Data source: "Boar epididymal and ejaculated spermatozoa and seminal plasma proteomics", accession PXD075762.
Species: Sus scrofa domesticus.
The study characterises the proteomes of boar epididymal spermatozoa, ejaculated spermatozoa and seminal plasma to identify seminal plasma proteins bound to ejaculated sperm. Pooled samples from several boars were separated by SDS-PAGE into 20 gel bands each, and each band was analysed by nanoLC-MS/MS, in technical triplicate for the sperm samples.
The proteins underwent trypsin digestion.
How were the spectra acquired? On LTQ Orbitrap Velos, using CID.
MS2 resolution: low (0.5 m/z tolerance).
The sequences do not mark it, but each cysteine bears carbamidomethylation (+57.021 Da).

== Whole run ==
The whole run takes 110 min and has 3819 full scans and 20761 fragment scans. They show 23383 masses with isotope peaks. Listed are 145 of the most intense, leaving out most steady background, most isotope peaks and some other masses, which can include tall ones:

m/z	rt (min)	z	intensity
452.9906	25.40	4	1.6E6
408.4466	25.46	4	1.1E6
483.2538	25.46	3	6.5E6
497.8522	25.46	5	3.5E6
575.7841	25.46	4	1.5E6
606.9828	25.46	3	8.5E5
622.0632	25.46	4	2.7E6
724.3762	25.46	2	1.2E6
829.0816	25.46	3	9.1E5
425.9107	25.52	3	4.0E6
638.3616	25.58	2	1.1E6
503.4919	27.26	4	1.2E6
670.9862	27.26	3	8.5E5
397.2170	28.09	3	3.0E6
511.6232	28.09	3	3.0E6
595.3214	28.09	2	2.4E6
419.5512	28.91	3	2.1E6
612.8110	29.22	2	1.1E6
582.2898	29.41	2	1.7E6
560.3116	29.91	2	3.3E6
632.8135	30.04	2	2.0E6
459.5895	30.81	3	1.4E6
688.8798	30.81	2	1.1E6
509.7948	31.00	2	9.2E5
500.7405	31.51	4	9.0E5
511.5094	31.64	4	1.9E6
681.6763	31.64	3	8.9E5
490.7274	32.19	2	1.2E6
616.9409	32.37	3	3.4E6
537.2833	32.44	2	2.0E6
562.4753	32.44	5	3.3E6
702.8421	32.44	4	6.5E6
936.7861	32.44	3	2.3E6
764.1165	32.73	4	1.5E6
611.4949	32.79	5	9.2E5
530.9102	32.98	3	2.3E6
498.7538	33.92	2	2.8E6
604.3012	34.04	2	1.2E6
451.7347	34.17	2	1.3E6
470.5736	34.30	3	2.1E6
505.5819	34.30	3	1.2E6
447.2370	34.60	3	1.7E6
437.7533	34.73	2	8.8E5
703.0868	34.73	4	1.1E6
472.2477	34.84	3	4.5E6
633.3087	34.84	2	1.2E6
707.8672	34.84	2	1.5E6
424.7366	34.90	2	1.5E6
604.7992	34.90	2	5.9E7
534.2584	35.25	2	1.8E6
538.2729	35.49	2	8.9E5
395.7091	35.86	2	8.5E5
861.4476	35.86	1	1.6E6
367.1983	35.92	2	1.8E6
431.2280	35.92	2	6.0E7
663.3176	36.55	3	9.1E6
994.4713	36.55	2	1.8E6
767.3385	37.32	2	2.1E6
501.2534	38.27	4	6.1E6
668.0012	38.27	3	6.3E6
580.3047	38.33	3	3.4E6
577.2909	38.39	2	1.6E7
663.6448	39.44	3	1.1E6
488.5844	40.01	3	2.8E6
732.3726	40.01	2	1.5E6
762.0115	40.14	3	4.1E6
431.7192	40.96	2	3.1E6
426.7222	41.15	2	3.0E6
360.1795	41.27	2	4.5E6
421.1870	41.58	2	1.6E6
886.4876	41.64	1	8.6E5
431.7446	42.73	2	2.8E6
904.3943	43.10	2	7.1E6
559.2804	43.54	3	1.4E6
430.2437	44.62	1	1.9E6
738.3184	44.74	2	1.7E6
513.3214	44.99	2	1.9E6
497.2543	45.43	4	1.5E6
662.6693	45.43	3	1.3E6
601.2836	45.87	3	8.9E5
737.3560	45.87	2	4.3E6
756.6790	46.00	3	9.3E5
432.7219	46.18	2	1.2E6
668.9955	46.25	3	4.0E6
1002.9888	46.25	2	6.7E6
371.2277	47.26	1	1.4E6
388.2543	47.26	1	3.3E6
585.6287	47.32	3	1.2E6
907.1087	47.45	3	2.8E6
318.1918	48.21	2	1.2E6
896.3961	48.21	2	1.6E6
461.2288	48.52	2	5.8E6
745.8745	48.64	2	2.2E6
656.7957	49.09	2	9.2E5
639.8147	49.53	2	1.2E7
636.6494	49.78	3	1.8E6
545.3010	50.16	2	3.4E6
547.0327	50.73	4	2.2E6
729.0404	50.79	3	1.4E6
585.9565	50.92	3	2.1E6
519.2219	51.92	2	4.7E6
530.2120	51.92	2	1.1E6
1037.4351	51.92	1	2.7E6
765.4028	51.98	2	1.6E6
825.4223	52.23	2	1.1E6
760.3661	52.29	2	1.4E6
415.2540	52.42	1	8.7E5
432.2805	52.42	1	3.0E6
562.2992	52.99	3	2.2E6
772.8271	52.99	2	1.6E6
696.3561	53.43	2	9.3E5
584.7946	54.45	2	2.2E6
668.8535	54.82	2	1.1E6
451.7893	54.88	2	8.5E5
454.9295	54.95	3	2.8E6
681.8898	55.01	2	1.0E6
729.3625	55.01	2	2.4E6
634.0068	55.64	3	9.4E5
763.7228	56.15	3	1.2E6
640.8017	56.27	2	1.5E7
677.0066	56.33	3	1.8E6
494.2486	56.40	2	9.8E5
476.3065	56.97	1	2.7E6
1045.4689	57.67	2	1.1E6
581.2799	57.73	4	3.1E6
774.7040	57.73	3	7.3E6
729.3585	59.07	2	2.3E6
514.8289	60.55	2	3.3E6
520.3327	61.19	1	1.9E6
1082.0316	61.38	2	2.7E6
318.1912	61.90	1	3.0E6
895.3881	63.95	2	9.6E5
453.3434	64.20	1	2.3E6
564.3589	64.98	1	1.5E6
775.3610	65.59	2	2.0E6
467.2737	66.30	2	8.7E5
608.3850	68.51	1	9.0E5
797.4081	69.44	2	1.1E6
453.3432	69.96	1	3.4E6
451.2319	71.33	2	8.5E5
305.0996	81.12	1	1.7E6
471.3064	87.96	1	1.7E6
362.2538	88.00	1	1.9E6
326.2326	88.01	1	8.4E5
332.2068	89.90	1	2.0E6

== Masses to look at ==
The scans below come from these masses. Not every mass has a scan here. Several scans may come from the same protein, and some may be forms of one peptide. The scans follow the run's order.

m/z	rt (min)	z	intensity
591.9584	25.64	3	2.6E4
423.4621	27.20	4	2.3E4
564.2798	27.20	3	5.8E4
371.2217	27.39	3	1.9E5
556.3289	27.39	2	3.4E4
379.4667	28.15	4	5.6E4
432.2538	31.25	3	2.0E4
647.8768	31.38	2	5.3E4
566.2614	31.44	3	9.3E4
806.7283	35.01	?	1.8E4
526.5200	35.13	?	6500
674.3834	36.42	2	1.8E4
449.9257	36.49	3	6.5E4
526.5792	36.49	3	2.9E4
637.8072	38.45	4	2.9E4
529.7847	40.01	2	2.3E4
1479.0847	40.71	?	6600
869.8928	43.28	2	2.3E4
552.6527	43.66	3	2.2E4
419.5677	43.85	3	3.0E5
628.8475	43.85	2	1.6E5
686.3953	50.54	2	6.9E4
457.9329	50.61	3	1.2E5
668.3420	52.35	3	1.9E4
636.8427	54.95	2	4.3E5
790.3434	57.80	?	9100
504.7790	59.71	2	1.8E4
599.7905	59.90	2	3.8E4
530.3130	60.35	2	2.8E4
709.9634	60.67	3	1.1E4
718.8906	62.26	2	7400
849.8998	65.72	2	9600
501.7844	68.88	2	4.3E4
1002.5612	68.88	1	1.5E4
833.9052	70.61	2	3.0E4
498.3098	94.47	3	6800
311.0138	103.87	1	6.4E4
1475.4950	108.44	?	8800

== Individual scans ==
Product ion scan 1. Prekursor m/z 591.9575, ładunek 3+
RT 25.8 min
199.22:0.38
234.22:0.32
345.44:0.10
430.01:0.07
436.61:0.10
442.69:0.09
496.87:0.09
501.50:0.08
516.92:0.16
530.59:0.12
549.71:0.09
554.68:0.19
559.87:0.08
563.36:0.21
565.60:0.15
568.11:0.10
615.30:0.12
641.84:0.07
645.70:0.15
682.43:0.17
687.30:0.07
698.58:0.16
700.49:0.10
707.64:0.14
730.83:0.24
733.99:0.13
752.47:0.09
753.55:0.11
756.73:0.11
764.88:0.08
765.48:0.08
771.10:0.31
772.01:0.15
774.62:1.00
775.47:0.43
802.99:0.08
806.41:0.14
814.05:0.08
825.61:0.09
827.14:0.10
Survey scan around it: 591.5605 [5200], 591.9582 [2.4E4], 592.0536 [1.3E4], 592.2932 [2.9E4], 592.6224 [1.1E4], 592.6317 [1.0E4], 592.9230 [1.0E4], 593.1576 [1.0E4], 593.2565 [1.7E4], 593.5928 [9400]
Matched peaks: y2 +SK = 234.22, y5 +AEE = 563.36, y6 +H = 700.49, y11^2 = 645.70, y13^2 +GN = 730.83, y14^2 +S = 774.62, y15^3 +L = 554.68, b12^2 = 641.84, b14^2 +EE = 771.10, y6-H2O = 682.43, a2 = 199.22
Candidate sequences:
  LLSGNKLCGMHAEESK (0.99)
Protein: Leucine zipper protein 2 (LUZP2, A0A8D0WZU1)

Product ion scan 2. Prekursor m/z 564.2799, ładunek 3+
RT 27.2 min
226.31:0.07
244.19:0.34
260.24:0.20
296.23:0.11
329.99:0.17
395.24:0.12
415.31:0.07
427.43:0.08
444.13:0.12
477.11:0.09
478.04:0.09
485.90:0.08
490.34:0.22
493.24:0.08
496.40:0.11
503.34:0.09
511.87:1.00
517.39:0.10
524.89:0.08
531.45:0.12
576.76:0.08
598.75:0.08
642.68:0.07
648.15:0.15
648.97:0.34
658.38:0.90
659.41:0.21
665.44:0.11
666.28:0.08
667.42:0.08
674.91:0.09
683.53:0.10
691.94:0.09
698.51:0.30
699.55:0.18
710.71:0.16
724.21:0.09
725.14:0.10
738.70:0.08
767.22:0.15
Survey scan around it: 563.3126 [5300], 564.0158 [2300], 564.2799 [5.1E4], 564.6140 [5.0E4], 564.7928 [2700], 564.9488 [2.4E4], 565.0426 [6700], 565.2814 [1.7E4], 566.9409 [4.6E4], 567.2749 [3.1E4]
Matched peaks: y2 +PK = 244.19, y6 = 658.38, y8^2 +M(ox)F = 477.11, y10^2 +KD = 598.75, y11^2 +T = 648.97, y12^2 +V = 698.51, y13^2 +H = 767.22, y13^3 = 511.87, b3 +ASH = 296.23, b4 +V = 395.24, b5 +T = 496.40, b9^2 = 517.39, y2-H2O = 226.31, y6 iso1 = 659.41
Candidate sequences:
  ASHVTKDM(ox)FPGPYPK (0.99)
Protein: NADH dehydrogenase [ubiquinone] 1 beta subcomplex subunit 8, mitochondrial (NDUFB8, F1RWL7)

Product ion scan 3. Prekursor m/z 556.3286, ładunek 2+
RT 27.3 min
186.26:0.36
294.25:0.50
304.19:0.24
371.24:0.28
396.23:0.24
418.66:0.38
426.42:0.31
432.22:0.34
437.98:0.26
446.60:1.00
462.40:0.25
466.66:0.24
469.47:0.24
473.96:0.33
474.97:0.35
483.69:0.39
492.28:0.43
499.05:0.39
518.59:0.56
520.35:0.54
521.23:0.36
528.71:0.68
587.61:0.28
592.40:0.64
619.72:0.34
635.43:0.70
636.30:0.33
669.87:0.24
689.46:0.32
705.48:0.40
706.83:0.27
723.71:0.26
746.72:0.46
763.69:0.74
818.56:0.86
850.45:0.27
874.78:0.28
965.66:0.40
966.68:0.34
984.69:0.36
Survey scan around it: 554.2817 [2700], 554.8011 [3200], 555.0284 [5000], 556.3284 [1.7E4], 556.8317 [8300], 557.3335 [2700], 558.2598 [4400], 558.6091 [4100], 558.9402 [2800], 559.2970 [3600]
Matched peaks: y2 +FK = 294.25, y4 +LL = 520.35, y5 +D = 635.43, y6 +K = 763.69, y7^2 +K = 446.60, y8^2 +G = 474.97, b5 = 592.40, b6 +L = 705.48, b7 +L = 818.56, b8 +F = 965.66, y5 iso1 = 636.30
Candidate sequences:
  YGKKDLLFK (0.99)
Protein: Leucine zipper protein 2 (LUZP2, A0A8D0WZU1)

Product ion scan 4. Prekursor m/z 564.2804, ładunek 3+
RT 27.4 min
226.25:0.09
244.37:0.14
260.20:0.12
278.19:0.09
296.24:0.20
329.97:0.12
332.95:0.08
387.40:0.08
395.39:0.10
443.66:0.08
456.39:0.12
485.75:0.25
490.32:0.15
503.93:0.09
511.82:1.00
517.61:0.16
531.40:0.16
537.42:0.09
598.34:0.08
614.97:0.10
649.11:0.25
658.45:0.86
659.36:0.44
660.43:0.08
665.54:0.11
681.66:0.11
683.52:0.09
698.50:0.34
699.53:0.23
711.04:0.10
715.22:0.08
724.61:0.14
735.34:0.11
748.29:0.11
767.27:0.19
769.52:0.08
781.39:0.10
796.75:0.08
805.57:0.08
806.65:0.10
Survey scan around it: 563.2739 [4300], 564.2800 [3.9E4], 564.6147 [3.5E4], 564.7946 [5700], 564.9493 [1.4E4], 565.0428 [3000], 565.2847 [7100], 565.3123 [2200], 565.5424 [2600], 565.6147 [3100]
Same precursor as scan 2 and at about the same time. Shared peaks include that scan's b9^2, y2, y6, y10^2, y11^2, y12^2, y13^2 and y13^3.
Matched peaks: y2 +PK = 244.37, y6 = 658.45, y6^2 = 329.97, y7 +F = 805.57, y10^2 +KDM(ox) = 598.34, y11^2 +T = 649.11, y12^2 +V = 698.50, y13^2 +H = 767.27, y13^3 = 511.82, b3 +ASH = 296.24, b4 +V = 395.39, b8^2 = 443.66, b9^2 +F = 517.61, b13^2 = 724.61, y2-H2O = 226.25, b3-H2O = 278.19, y6 iso1 = 659.36
Candidate sequences:
  ASHVTKDM(ox)FPGPYPK (0.99)
Protein: NADH dehydrogenase [ubiquinone] 1 beta subcomplex subunit 8, mitochondrial (NDUFB8, F1RWL7)

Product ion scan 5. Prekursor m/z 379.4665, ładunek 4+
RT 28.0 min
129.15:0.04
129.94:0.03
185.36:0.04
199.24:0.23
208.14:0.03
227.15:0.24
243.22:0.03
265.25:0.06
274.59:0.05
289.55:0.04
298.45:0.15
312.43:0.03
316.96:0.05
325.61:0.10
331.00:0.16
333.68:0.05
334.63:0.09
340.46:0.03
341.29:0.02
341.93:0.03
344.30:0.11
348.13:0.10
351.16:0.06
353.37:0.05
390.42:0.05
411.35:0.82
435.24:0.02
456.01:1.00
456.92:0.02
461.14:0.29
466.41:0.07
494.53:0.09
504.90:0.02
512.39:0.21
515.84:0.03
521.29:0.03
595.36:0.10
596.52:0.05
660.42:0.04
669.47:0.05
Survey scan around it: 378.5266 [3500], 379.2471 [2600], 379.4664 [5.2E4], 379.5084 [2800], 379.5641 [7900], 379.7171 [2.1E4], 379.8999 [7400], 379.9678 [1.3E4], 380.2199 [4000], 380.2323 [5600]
Matched peaks: y9^2 = 411.35, b2 +GA = 129.15, b9^2 = 348.13, y5-H2O = 521.29, a8 = 595.36
Candidate sequences:
  GAAGLPGVAGAPGLPGPR (0.60)
Protein: Alpha2 chain of type I collagen (COL1A2, A0A1S7J1Y9), if the peptide is right

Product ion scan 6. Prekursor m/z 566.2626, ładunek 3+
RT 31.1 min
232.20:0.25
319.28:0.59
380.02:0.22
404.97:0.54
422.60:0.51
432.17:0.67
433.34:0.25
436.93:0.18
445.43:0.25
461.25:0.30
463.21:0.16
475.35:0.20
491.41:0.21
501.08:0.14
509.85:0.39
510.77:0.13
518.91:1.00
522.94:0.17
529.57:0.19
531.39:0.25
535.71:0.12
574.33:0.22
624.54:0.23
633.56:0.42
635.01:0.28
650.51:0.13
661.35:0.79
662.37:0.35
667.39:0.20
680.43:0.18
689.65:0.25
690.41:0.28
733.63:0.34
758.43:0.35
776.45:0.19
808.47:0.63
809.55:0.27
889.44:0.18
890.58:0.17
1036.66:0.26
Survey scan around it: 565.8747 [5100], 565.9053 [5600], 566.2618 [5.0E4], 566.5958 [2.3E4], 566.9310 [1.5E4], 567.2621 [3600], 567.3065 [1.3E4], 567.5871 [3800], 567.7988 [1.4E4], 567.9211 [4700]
Matched peaks: y2 +GR = 232.20, y3 +S = 319.28, y4 +L = 432.17, y6 +ND = 661.35, y7 +M(ox) = 808.47, y7^2 = 404.97, y8^2 +I = 461.25, b4 = 475.35, b5 +V = 574.33, b7 +DS = 776.45, b8 +I = 889.44, b8^2 = 445.43, b9 +M(ox) = 1036.66, b9^2 = 518.91, b11^2 +ND = 633.56, b11^3 = 422.60, b13^2 +LS = 733.63, b7-H2O = 758.43, b9-H2O^2 = 509.85, b11-H2O^2 = 624.54, y4 iso1 = 433.34, y6 iso1 = 662.37, y7 iso1 = 809.55
Candidate sequences:
  HHEAVDSIM(ox)NDLSGR (0.99)
Protein: Receptor expression-enhancing protein 6 (REEP6, A0A8D0W8W5)

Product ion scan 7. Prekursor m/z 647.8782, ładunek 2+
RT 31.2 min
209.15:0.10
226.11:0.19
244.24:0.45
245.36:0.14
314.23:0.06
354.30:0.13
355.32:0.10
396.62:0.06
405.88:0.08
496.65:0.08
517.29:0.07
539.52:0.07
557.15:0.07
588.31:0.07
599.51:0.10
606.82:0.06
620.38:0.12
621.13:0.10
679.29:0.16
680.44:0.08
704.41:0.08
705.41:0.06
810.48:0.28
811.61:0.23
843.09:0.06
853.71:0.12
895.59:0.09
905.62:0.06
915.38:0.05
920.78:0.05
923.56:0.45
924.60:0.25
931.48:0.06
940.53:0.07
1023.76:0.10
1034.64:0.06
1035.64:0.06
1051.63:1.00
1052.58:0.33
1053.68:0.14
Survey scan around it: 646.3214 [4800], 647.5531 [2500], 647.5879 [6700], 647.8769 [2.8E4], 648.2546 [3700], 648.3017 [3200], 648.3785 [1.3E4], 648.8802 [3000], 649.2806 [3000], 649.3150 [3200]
Matched peaks: y2 +PK = 244.24, y8 = 853.71, b5 = 539.52, b8 +ASL = 810.48, b8^2 = 405.88, b9 +L = 923.56, b10 +Q = 1051.63, y3-H2O = 354.30, b9-H2O = 905.62, b10-NH3 = 1034.64, a9 = 895.59, y2-H2O or a2 = 226.11, b9 iso1 = 924.60, b10 iso1 = 1052.58
Candidate sequences:
  RPSTPASLLQPK (0.90)
Protein: CMT1A duplicated region transcript 4 protein (A0A8D0TDN3)

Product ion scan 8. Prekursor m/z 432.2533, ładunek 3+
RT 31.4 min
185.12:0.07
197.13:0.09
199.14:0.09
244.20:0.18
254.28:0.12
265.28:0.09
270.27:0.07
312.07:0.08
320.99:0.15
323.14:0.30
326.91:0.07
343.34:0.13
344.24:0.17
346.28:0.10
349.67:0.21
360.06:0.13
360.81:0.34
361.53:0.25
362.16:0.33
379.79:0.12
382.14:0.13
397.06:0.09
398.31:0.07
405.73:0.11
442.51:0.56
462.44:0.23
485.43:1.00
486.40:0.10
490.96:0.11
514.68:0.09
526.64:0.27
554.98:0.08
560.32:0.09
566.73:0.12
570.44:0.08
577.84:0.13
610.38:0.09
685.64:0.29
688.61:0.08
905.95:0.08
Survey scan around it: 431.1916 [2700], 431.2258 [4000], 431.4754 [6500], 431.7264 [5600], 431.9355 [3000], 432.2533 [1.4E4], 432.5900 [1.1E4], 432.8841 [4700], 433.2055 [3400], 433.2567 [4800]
Matched peaks: y2 +PK = 244.20, y4 +LQ = 485.43, y6 +SL = 685.64, y6^2 = 343.34, b2 +RP = 254.28, b4 +ST = 442.51, b5^2 +P = 270.27, b6 +A = 610.38, b7^2 +S = 349.67, b8^2 +L = 405.73, b9^2 +L = 462.44, b10^2 +Q = 526.64, b8-H2O^2 = 397.06, y4 iso1 = 486.40
Candidate sequences:
  RPSTPASLLQPK (0.99)
Protein: CMT1A duplicated region transcript 4 protein (A0A8D0TDN3)

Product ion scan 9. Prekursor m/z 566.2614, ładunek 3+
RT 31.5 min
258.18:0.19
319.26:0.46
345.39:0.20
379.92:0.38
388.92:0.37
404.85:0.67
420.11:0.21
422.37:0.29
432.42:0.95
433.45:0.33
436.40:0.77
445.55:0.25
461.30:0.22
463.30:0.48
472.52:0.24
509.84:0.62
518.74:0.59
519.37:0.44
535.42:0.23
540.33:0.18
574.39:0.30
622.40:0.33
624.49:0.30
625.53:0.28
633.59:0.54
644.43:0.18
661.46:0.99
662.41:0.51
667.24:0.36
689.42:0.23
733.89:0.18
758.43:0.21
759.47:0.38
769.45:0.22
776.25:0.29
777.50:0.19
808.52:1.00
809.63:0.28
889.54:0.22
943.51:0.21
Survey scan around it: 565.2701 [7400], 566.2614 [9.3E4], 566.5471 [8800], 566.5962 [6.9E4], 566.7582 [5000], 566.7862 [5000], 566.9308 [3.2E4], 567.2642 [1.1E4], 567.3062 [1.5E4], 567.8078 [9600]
The same precursor as scan 6 and at about the same time. Recurring here: scan 6's b9^2, b11^2, y3, y4, y6, y7, y7^2 and y8^2.
Matched peaks: y3 +SGR = 319.26, y4 +L = 432.42, y6 +ND = 661.46, y7 +M(ox) = 808.52, y7^2 = 404.85, y8^2 +I = 461.30, b5 = 574.39, b6 +D = 689.42, b6^2 = 345.39, b7^2 +S = 388.92, b8 +I = 889.54, b8^2 = 445.55, b9^2 +M(ox) = 518.74, b11^2 +ND = 633.59, y6-NH3 = 644.43, b7-H2O = 758.43, b7-H2O^2 = 379.92, b9-H2O^2 = 509.84, b11-H2O^2 = 624.49, y4 iso1 = 433.45, y6 iso1 = 662.41, y7 iso1 = 809.63
Candidate sequences:
  HHEAVDSIM(ox)NDLSGR (0.99)
Protein: Receptor expression-enhancing protein 6 (REEP6, A0A8D0W8W5)

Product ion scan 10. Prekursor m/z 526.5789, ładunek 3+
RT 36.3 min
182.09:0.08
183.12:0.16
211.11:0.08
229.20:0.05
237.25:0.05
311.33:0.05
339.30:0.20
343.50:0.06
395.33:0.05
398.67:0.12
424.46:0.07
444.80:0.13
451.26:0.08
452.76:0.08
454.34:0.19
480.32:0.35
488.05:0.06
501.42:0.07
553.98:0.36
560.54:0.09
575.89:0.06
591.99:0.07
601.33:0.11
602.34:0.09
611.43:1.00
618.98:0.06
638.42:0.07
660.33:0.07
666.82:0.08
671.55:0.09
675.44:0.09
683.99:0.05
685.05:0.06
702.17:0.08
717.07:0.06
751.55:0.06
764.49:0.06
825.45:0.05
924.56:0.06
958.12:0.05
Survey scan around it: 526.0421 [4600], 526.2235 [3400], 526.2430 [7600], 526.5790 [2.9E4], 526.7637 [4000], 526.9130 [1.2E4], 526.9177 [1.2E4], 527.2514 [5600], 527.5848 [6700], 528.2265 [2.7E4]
Matched peaks: y6^2 = 398.67, y7^2 +Y = 480.32, y8^2 +F = 553.98, y9^2 +D = 611.43, y10^2 +Q = 675.44, b2 +EV = 229.20, y10-H2O^3 = 444.80, b2-H2O = 211.11, b3-H2O = 339.30, b4-H2O = 454.34, b5-H2O = 601.33
Candidate sequences:
  EVQDFYRDTYNK (0.99)
Protein: CD9 antigen (CD9, Q8WMQ3)

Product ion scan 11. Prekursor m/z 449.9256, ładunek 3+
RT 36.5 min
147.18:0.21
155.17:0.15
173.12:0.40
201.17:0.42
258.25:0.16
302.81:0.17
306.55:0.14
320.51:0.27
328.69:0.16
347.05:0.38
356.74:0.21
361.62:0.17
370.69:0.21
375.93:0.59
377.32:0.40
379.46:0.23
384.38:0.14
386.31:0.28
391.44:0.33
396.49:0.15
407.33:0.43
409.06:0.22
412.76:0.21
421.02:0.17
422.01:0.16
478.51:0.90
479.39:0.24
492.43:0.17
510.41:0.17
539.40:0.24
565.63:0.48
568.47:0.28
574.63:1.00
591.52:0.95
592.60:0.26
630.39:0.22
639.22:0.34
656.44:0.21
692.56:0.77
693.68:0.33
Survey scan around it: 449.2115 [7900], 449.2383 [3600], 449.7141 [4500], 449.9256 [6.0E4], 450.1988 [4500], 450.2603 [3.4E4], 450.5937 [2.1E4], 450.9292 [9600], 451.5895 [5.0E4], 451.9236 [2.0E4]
Matched peaks: y1 +K = 147.18, y3 +FL = 407.33, y4 +A = 478.51, y5 +I = 591.52, y6 +T = 692.56, y6^2 = 347.05, y9^2 +QQA = 510.41, y10^2 +K = 574.63, y11^2 +E = 639.22, b2 +AE = 201.17, b6 = 656.44, b6^2 = 328.69, b7^2 +T = 379.46, a2 = 173.12, y4 iso1 = 479.39, y5 iso1 = 592.60, y6 iso1 = 693.68
Candidate sequences:
  AEKQQATIAFLK (0.99)
Protein: Leucine zipper protein 2 (LUZP2, A0A8D0WZU1)

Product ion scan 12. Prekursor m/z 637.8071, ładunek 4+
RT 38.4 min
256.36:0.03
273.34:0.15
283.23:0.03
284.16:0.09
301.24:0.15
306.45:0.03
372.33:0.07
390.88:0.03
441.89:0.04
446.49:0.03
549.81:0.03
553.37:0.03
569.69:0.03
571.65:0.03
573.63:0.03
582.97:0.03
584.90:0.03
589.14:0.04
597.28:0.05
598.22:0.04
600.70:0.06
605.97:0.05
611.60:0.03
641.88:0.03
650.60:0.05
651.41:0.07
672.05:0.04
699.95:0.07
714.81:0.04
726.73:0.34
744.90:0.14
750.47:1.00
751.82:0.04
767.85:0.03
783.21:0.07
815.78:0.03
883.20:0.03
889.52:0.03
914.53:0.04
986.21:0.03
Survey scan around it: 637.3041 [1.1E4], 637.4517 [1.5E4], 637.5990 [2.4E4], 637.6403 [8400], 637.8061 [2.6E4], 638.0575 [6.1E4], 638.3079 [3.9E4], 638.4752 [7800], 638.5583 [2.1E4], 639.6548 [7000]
Matched peaks: y7 = 889.52, y11^2 = 650.60, y12^2 +V = 699.95, y20^3 = 726.73, y21^3 +A = 750.47, b2 +NW = 301.24, b3 +A = 372.33, b2-H2O = 283.23, b2-NH3 = 284.16, a2 = 273.34
Candidate sequences:
  NWAGAGHSLQQVTGHDHYNTNLK (0.90)
Protein: Ribosomal protein L23 (SPMAP1, A0A8D1TVF5)

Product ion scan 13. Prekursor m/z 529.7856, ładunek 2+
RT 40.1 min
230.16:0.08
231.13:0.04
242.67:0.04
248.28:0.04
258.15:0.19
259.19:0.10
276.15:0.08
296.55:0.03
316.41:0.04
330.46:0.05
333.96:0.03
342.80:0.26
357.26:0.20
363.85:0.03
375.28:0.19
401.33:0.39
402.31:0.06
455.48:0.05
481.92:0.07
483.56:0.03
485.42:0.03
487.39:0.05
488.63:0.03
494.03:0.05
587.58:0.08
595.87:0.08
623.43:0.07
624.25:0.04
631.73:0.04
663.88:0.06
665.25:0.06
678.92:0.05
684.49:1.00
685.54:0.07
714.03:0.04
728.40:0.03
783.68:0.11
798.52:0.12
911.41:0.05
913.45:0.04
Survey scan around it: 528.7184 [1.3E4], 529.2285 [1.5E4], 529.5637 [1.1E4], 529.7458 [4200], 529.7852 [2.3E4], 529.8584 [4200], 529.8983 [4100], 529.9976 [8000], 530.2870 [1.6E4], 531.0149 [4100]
Matched peaks: y3 +PER = 401.33, y5 +SV = 587.58, y6 +P = 684.49, y6^2 = 342.80, y7 +V = 783.68, b2 +QF = 276.15, b3 +V = 375.28, b2-H2O = 258.15, b3-H2O = 357.26, a2 = 248.28, y3 iso1 = 402.31, y6 iso1 = 685.54
Candidate sequences:
  QFVPSVPER (0.98)
Protein: Hedgehog protein (DHH, A0A4X1WCP1)

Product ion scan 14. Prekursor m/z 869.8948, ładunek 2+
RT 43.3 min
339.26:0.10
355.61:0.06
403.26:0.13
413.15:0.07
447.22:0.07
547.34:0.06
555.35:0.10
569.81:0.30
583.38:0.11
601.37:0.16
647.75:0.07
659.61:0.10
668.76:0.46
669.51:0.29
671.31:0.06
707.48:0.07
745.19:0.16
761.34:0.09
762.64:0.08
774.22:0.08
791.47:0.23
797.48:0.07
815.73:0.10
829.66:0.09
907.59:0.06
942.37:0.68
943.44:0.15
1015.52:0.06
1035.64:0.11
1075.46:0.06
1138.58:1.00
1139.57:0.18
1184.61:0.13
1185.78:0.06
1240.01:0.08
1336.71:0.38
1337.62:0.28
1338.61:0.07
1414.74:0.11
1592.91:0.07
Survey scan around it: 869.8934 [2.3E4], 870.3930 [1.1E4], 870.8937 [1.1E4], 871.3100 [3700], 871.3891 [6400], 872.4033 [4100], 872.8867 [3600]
Matched peaks: y4 = 555.35, y7 +SWN = 942.37, y9 +PV = 1138.58, y9^2 = 569.81, y11 +PT = 1336.71, y11^2 = 668.76, b4 = 403.26, b6 +PT = 601.37, b8 +PV = 797.48, b11 +SWN = 1184.61, b14 +TM(ox)C = 1592.91, b6-H2O = 583.38, b13-H2O = 1414.74, y7 iso1 = 943.44, y9 iso1 = 1139.57, b11 iso1 = 1185.78, y11 iso1 = 1337.62
Candidate sequences:
  VDTSPTPVSWNTM(ox)CK (0.99)
Protein: NADH dehydrogenase [ubiquinone] 1 beta subcomplex subunit 8, mitochondrial (NDUFB8, F1RWL7)

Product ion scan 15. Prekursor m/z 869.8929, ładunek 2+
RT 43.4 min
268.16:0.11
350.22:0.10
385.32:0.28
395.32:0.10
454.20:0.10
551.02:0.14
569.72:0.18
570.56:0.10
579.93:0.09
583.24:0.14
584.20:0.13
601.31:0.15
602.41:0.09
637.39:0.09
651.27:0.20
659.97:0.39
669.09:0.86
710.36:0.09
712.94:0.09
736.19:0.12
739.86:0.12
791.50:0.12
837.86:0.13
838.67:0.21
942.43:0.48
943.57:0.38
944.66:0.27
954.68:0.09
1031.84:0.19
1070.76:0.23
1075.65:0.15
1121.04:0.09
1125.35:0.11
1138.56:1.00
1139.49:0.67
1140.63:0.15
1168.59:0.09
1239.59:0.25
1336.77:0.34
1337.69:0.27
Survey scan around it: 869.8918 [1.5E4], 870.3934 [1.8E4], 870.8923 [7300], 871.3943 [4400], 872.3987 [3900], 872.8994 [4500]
Same precursor as scan 14 and at about the same time. The peaks in common include scan 14's b6, y7, y9, y9^2, y11 and y11^2.
Matched peaks: y3 +M(ox)CK = 454.20, y7 = 942.43, y9 +PV = 1138.56, y9^2 = 569.72, y10 +T = 1239.59, y11 +P = 1336.77, y11^2 = 669.09, b6 = 601.31, y5-H2O = 651.27, y11-H2O^2 = 659.97, b4-H2O = 385.32, b6-H2O = 583.24, y9 iso1 = 1139.49, y11 iso1 = 1337.69
Candidate sequences:
  VDTSPTPVSWNTM(ox)CK (0.90)
Protein: NADH dehydrogenase [ubiquinone] 1 beta subcomplex subunit 8, mitochondrial (NDUFB8, F1RWL7)

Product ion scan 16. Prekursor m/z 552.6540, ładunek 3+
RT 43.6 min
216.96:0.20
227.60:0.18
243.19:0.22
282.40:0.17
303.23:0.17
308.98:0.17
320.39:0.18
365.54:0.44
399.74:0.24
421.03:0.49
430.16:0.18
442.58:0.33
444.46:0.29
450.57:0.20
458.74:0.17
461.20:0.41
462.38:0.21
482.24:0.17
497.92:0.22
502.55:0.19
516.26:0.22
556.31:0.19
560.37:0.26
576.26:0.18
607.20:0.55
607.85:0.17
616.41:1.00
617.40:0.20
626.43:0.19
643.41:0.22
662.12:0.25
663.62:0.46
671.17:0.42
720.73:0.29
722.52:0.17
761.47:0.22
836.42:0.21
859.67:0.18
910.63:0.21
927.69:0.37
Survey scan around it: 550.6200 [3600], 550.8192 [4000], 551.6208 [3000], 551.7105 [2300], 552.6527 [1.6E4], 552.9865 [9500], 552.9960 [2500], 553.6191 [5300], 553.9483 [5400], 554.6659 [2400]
Matched peaks: y2 +QR = 303.23, y5 +GQK = 616.41, y5^2 = 308.98, y6^2 +I = 365.54, y7^2 +E = 430.16, y10^2 +KLL = 607.20, y11^2 +Q = 671.17, y12^2 +V = 720.73, b4 = 444.46, b7^2 +KLL = 399.74, b8 +E = 927.69, y7-H2O^2 = 421.03, y11-H2O^2 = 662.12, y5 iso1 = 617.40
Candidate sequences:
  TDVQKLLEIGQKQR (0.98)
Protein: Leucine zipper protein 2 (LUZP2, A0A8D0WZU1)

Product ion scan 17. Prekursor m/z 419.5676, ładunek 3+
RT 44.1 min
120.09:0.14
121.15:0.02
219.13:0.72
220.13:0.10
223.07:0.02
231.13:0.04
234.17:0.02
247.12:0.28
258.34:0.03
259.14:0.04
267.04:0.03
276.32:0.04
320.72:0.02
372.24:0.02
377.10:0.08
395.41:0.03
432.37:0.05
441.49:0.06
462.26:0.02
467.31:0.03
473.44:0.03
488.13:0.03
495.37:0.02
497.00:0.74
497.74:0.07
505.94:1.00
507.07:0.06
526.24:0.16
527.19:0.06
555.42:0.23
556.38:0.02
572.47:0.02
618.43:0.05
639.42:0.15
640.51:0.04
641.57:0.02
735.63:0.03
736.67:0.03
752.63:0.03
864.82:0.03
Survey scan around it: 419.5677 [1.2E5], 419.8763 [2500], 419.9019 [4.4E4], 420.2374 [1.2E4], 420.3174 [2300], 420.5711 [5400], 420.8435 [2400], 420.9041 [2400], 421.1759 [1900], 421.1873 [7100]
Matched peaks: y2 +EK = 276.32, y4 +IH = 526.24, y5 +I = 639.42, y6 +I = 752.63, y7^2 +E = 441.49, y8^2 +E = 505.94, y9^2 +V = 555.42, b2 +FV = 247.12, b5 +EEI = 618.43, y2-NH3 = 259.14, y8-H2O^2 = 497.00, a2 = 219.13, imm F = 120.09, y4 iso1 = 527.19, y5 iso1 = 640.51
Candidate sequences:
  FVEEIIIHEK (0.99)
Protein: Acrosin (ACR, P08001)

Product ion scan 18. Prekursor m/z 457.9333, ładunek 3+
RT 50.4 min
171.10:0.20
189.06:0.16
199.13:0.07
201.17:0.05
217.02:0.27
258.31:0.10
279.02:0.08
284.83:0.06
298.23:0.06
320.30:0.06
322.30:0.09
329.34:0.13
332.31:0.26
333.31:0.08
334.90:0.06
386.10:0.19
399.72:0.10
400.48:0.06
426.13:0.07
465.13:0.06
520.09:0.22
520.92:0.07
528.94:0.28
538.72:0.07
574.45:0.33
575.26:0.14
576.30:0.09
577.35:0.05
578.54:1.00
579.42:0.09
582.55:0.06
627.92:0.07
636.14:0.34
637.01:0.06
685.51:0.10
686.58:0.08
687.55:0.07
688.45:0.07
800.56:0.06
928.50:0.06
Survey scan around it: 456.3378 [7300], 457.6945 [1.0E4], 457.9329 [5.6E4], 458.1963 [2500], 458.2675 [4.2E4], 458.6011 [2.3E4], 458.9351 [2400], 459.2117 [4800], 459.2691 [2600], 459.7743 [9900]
Against scan 16, this peptide measures about 284.16 Da lighter. Shared peaks include scan 16's b7^2. Moved by the same mass, divided by the ion's charge: that scan's y5 to 332.31 (y3 here), y10^2 to 465.13 (y8^2 here), y11^2 to 528.94 (y9^2 here), y12^2 to 578.54 (y10^2 here).
Matched peaks: y3 +GQK = 332.31, y5 +EI = 574.45, y7 +LL = 800.56, y8^2 +K = 465.13, y9^2 +Q = 528.94, y10^2 +V = 578.54, y10^3 = 386.10, y11^2 +D = 636.14, b6 = 685.51, b7^2 +L = 399.72, y2-NH3 = 258.31, y9-H2O^2 = 520.09, b2-H2O = 199.13, b3-H2O = 298.23, y5 iso1 = 575.26
Candidate sequences:
  TDVQKLLEIGQK (0.99)
Protein: Leucine zipper protein 2 (LUZP2, A0A8D0WZU1)

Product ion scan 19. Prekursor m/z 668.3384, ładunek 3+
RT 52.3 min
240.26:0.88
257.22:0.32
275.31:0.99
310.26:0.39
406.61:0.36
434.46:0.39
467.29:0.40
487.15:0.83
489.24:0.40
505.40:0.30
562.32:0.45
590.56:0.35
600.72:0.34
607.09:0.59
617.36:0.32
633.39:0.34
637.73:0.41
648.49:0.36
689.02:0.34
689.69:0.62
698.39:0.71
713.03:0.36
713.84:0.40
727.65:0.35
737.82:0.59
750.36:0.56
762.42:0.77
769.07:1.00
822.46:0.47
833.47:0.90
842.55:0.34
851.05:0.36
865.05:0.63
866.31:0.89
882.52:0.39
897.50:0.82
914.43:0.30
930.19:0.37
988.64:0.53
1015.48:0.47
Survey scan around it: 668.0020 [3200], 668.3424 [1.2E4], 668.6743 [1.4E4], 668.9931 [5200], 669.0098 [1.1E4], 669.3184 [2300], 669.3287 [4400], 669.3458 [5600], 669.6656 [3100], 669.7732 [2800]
Matched peaks: y2 +QK = 275.31, y4 +PD = 487.15, y6 +M(ox)K = 762.42, y8 +IL = 988.64, y11^2 +TWT = 689.02, y12^2 +C = 769.07, y14^2 +NL = 882.52, b2 +(pyro)-QK = 240.26, b4 +NL = 467.29, b7 +CTW = 914.43, b8 +T = 1015.48, b14^2 = 865.05, y2-H2O = 257.22
Candidate sequences:
  (pyro)-QKNLCTWTILM(ox)KPDQK (0.95)
Protein: Major seminal plasma glycoprotein PSP-II (P35496)

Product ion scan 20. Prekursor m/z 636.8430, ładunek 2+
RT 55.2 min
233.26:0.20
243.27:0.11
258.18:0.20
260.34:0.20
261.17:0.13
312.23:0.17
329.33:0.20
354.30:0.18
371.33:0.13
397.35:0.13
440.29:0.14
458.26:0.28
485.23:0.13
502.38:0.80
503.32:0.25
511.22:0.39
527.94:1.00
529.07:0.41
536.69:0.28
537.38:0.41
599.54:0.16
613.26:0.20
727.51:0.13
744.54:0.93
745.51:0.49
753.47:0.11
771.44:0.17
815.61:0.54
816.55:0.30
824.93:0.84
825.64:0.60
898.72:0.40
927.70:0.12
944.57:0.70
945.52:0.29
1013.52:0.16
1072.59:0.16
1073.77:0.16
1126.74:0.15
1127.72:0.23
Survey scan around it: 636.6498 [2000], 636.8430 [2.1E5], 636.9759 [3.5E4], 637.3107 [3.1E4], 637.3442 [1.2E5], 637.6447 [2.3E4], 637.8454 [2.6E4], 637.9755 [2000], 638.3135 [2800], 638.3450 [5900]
Matched peaks: y2 +LK = 260.34, y4 +NQ = 502.38, y6 +LE = 744.54, y7 +A = 815.61, y8 +E = 944.57, y9 +Q = 1072.59, b3 +SLQ = 329.33, b4 +E = 458.26, b7 +ALE = 771.44, b9 +NQ = 1013.52, b10 +L = 1126.74, y2-NH3 = 243.27, y3-NH3 = 371.33, y6-NH3 = 727.51, b3-NH3 = 312.23, b4-H2O = 440.29, b7-H2O = 753.47, y4 iso1 = 503.32, y6 iso1 = 745.51, y7 iso1 = 816.55, y8 iso1 = 945.52
Candidate sequences:
  SLQEALENQLK (0.99)
Protein: Leucine zipper protein 2 (LUZP2, A0A8D0WZU1)

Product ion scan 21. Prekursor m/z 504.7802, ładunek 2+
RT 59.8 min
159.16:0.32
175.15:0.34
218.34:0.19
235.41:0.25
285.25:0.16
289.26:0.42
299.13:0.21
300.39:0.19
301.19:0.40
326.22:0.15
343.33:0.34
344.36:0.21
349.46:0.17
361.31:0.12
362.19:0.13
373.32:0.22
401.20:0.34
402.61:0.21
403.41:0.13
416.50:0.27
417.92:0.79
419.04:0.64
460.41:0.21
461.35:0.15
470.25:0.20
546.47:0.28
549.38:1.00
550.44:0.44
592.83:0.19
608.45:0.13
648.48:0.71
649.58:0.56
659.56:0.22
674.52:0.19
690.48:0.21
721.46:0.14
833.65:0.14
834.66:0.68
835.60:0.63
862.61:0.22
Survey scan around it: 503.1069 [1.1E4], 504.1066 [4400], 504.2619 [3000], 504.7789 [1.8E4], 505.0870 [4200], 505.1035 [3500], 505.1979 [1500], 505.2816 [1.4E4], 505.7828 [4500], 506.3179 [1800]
Matched peaks: y2 +AK = 218.34, y3 +A = 289.26, y4 +L = 402.61, y5 +F = 549.38, y6 +V = 648.48, y7 +W = 834.66, y7^2 = 417.92, b2 +SS = 175.15, b3 +W = 361.31, b4 +V = 460.41, b8 = 862.61, b3-H2O = 343.33, imm W = 159.16, y5 iso1 = 550.44
Candidate sequences:
  SSWVFLAAK (0.99)
Protein: FAM3 metabolism regulating signaling molecule B (FAM3B, A0A4X1TGY2)

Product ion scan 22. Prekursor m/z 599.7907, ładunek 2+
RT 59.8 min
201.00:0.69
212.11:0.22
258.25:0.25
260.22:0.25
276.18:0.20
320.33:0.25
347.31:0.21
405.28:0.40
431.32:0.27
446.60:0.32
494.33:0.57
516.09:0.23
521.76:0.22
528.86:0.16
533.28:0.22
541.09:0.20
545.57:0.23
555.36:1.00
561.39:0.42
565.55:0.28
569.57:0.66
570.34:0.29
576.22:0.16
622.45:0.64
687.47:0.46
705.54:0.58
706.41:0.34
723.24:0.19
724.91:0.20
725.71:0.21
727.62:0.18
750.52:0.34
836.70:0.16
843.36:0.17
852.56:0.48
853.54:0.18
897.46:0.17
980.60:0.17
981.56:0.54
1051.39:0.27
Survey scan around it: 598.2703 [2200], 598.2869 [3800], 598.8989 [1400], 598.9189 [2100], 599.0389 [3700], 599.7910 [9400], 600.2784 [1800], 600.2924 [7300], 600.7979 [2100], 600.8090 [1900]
Matched peaks: y4 = 494.33, y5 +Q = 622.45, y7 +ET = 852.56, y9 +AG = 980.60, b4 = 347.31, b9 = 981.56, y7 iso1 = 853.54
Candidate sequences:
  M(ox)AAGETQLYAK (0.98)
Protein: Ubiquitin-associated and SH3 domain-containing protein A (A0A4X1TDT3)

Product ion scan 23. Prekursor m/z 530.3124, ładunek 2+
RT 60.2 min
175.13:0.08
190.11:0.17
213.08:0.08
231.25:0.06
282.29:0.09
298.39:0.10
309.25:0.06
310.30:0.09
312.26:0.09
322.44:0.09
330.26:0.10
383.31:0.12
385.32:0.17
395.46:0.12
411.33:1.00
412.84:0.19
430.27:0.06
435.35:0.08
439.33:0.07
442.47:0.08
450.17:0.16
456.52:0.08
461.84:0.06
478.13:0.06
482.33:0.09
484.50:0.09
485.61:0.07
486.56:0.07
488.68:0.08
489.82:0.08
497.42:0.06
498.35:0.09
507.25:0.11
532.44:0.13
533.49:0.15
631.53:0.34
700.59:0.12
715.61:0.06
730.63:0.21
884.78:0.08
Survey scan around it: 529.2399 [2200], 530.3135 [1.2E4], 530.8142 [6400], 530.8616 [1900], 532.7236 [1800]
Matched peaks: y1 +R = 175.13, y2 +F = 322.44, y3 +I = 435.35, y4 +P = 532.44, y5 +V = 631.53, y6 +V = 730.63, b2 +ET = 231.25, b3 +V = 330.26, b3-H2O = 312.26, b4-H2O = 411.33
Candidate sequences:
  ETVVVPIFR (0.99)
Protein: Domain of unknown function with conserved HDNR motif domain-containing protein (A0A4X1VAF2)

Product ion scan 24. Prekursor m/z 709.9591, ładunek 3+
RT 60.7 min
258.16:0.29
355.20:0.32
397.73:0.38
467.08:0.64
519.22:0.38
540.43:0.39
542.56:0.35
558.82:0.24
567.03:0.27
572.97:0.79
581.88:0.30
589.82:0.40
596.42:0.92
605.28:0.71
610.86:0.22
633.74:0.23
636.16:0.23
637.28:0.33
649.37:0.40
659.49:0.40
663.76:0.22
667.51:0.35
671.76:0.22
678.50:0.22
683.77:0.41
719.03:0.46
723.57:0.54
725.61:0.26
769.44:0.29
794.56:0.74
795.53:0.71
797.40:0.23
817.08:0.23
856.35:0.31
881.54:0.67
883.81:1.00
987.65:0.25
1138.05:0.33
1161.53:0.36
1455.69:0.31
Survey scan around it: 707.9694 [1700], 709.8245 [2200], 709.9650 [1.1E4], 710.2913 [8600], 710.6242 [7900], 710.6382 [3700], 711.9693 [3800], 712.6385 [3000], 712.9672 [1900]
Matched peaks: none
Candidate sequences: unassigned

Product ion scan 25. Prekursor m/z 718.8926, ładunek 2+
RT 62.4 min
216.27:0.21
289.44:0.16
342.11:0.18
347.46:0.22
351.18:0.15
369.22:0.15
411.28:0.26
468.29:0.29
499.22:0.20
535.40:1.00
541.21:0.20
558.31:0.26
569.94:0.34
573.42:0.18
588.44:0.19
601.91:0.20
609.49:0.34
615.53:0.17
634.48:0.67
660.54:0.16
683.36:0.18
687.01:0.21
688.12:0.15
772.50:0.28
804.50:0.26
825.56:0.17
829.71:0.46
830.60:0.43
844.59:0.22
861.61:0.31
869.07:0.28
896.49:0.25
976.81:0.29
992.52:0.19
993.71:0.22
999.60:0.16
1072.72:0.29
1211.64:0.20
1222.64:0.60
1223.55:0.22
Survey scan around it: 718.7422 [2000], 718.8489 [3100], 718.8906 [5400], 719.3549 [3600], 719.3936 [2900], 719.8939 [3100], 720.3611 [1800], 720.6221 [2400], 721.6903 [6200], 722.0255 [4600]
Matched peaks: y3 +TAR = 347.46, y5 +ST = 535.40, y6 +V = 634.48, y8 +VA = 804.50, y9 +G = 861.61, y12^2 +ILD = 601.91, y9-NH3 = 844.59, b5-H2O = 558.31, b6-H2O = 615.53, b11-H2O or y11-NH3 = 1072.72
Candidate sequences:
  SFILDGVAVSTTAR (0.98)
Protein: Ribosomal protein L23 (SPMAP1, A0A8D1TVF5)

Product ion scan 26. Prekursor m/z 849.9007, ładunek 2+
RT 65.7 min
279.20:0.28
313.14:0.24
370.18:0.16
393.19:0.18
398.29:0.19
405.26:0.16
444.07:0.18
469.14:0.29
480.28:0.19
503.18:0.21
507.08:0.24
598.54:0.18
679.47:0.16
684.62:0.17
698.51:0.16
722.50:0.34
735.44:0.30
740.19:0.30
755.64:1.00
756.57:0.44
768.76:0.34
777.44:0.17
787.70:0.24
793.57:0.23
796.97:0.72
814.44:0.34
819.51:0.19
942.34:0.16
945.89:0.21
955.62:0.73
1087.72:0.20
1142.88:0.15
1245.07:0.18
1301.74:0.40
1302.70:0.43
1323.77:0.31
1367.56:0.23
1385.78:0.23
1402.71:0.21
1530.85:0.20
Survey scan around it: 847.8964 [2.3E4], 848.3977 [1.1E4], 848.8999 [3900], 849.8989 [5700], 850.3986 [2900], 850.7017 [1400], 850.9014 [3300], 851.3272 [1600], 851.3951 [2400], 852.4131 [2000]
Matched peaks: y4 = 480.28, y5 +W(diox) = 698.51, y6 +G = 755.64, y8 +VT = 955.62, y10 +CW = 1301.74, y11 +T = 1402.71, y12 +Q = 1530.85, y13^2 +P = 814.44, b4 = 398.29, y11-NH3 = 1385.78, b3-H2O = 279.20, y6 iso1 = 756.57
Candidate sequences:
  APQTCWVTGW(diox)GYLK (0.90)
Protein: Acrosin (ACR, P08001)

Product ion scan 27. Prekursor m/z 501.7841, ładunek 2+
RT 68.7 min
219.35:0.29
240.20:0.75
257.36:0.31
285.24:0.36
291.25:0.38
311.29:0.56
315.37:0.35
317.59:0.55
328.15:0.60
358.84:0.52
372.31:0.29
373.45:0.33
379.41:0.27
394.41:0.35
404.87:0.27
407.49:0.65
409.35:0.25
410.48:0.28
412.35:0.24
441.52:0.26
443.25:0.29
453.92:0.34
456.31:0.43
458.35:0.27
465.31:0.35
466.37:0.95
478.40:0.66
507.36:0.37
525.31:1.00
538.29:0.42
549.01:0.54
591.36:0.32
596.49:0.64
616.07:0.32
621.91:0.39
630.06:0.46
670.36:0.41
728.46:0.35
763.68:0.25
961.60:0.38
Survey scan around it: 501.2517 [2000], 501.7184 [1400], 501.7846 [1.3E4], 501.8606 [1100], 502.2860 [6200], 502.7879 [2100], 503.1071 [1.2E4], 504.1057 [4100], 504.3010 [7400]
Against scan 11, the neutral mass is about 345.20 Da lighter. Shared peaks include that scan's y3, y4 and y5. Moved by the same mass: that scan's b6 to 311.29 (b3 here).
Matched peaks: y3 +FLK = 407.49, y4 +A = 478.40, y5 +I = 591.36, y7 +AT = 763.68, b2 +(pyro)-QQ = 240.20, b3 +A = 311.29, b4 +T = 412.35, b5 +I = 525.31, b6 +A = 596.49
Candidate sequences:
  (pyro)-QQATIAFLK (0.98)
Protein: Leucine zipper protein 2 (LUZP2, A0A8D0WZU1)

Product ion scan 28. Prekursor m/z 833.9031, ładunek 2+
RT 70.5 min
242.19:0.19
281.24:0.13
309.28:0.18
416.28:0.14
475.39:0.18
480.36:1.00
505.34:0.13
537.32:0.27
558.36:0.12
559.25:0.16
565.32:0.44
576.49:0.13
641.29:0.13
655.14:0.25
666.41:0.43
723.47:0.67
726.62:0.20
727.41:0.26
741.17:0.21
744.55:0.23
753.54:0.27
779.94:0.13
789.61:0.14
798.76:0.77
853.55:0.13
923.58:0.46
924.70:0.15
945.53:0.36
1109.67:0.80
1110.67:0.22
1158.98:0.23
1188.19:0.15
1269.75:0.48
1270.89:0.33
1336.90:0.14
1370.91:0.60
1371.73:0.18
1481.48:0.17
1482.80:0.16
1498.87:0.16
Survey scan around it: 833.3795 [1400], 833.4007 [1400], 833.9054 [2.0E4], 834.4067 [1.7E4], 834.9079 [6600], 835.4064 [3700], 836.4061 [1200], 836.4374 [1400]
Compared with scan 26, this peptide measures about 32.00 Da lighter. Recurring here: that scan's y4. Shifted by that mass: scan 26's y5 to 666.41, y6 to 723.47, y8 to 923.58, y10 to 1269.75, y11 to 1370.91.
Matched peaks: y4 = 480.36, y5 +W = 666.41, y6 +G = 723.47, y8 +VT = 923.58, y9 +W = 1109.67, y10 +C = 1269.75, y11 +T = 1370.91, y12 +Q = 1498.87, y13^2 +P = 798.76, b5 = 558.36, b6 +W = 744.55, y2-H2O = 242.19, y12-H2O^2 = 741.17, y13-H2O^2 = 789.61, b6-NH3 = 727.41, y8 iso1 = 924.70, y9 iso1 = 1110.67, y10 iso1 = 1270.89, y11 iso1 = 1371.73
Candidate sequences:
  APQTCWVTGWGYLK (0.99)
Protein: Acrosin (ACR, P08001)

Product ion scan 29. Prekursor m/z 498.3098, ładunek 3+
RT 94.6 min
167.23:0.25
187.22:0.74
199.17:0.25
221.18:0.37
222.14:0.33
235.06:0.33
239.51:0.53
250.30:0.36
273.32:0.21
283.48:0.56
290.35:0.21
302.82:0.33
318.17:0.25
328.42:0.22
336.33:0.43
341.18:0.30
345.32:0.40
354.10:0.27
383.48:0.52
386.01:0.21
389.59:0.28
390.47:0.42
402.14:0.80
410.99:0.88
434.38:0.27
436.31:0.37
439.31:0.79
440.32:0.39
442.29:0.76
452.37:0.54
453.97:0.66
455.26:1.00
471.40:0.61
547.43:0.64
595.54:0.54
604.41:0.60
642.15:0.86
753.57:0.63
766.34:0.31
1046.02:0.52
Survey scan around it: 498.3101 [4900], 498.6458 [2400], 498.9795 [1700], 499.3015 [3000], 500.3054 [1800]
Matched peaks: none
Candidate sequences: no peptide assigned

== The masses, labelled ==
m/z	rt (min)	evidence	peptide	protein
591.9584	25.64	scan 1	LLSGNKLCGMHAEESK	LUZP2
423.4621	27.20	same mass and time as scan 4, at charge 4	ASHVTKDM(ox)FPGPYPK	NDUFB8
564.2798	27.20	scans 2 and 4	ASHVTKDM(ox)FPGPYPK	NDUFB8
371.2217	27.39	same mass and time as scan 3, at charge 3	YGKKDLLFK	LUZP2
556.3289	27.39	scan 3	YGKKDLLFK	LUZP2
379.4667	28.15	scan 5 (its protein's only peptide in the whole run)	GAAGLPGVAGAPGLPGPR (uncertain)	COL1A2, if the peptide is right (rests on one peptide)
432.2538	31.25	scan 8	RPSTPASLLQPK	CMT1A duplicated region transcript 4 protein (A0A8D0TDN3)
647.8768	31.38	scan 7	RPSTPASLLQPK	CMT1A duplicated region transcript 4 protein (A0A8D0TDN3)
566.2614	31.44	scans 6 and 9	HHEAVDSIM(ox)NDLSGR	REEP6
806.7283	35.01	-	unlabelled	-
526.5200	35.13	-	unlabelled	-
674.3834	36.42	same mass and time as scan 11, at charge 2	AEKQQATIAFLK	LUZP2
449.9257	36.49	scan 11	AEKQQATIAFLK	LUZP2
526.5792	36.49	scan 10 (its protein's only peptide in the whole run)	EVQDFYRDTYNK	CD9 (rests on one peptide)
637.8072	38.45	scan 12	NWAGAGHSLQQVTGHDHYNTNLK	SPMAP1
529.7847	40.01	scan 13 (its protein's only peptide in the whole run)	QFVPSVPER	DHH (rests on one peptide)
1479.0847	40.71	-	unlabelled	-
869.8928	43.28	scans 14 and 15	VDTSPTPVSWNTM(ox)CK	NDUFB8
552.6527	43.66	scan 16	TDVQKLLEIGQKQR	LUZP2
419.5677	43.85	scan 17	FVEEIIIHEK	ACR
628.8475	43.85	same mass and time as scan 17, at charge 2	FVEEIIIHEK	ACR
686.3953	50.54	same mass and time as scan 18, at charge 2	TDVQKLLEIGQK	LUZP2
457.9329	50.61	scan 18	TDVQKLLEIGQK	LUZP2
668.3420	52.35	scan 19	(pyro)-QKNLCTWTILM(ox)KPDQK	Major seminal plasma glycoprotein PSP-II (P35496)
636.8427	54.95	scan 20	SLQEALENQLK	LUZP2
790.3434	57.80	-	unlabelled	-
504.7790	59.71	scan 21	SSWVFLAAK	FAM3B
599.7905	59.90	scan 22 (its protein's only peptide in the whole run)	M(ox)AAGETQLYAK	Ubiquitin-associated and SH3 domain-containing protein A (A0A4X1TDT3) (rests on one peptide)
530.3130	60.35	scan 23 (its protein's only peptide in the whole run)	ETVVVPIFR	Domain of unknown function with conserved HDNR motif domain-containing protein (A0A4X1VAF2) (rests on one peptide)
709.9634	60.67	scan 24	unlabelled	-
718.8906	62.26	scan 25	SFILDGVAVSTTAR	SPMAP1
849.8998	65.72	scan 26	APQTCWVTGW(diox)GYLK	ACR
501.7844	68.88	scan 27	(pyro)-QQATIAFLK	LUZP2
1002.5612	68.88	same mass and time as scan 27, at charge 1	(pyro)-QQATIAFLK	LUZP2
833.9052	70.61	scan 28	APQTCWVTGWGYLK	ACR
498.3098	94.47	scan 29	unlabelled	-
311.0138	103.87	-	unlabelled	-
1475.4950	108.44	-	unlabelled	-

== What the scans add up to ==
- Scans 1, 3, 11, 16, 18, 20 and 27: 7 peptides of Leucine zipper protein 2 (LUZP2, A0A8D0WZU1). These scans cover residues 71-84, 89-99, 105-116, 140-155 and 166-174 of its 344 residues.
- Scans 2, 4, 14 and 15: 2 peptides of NADH dehydrogenase [ubiquinone] 1 beta subcomplex subunit 8, mitochondrial (NDUFB8, F1RWL7). These scans cover residues 29-43 and 117-131 of its 186 residues.
- Scans 12 and 25: 2 peptides of Ribosomal protein L23 (SPMAP1, A0A8D1TVF5). These scans cover residues 14-27 and 98-120 of its 154 residues.
- Scans 17, 26 and 28: 2 peptides of Acrosin (ACR, P08001). These scans cover residues 122-131 and 171-184 of its 415 residues.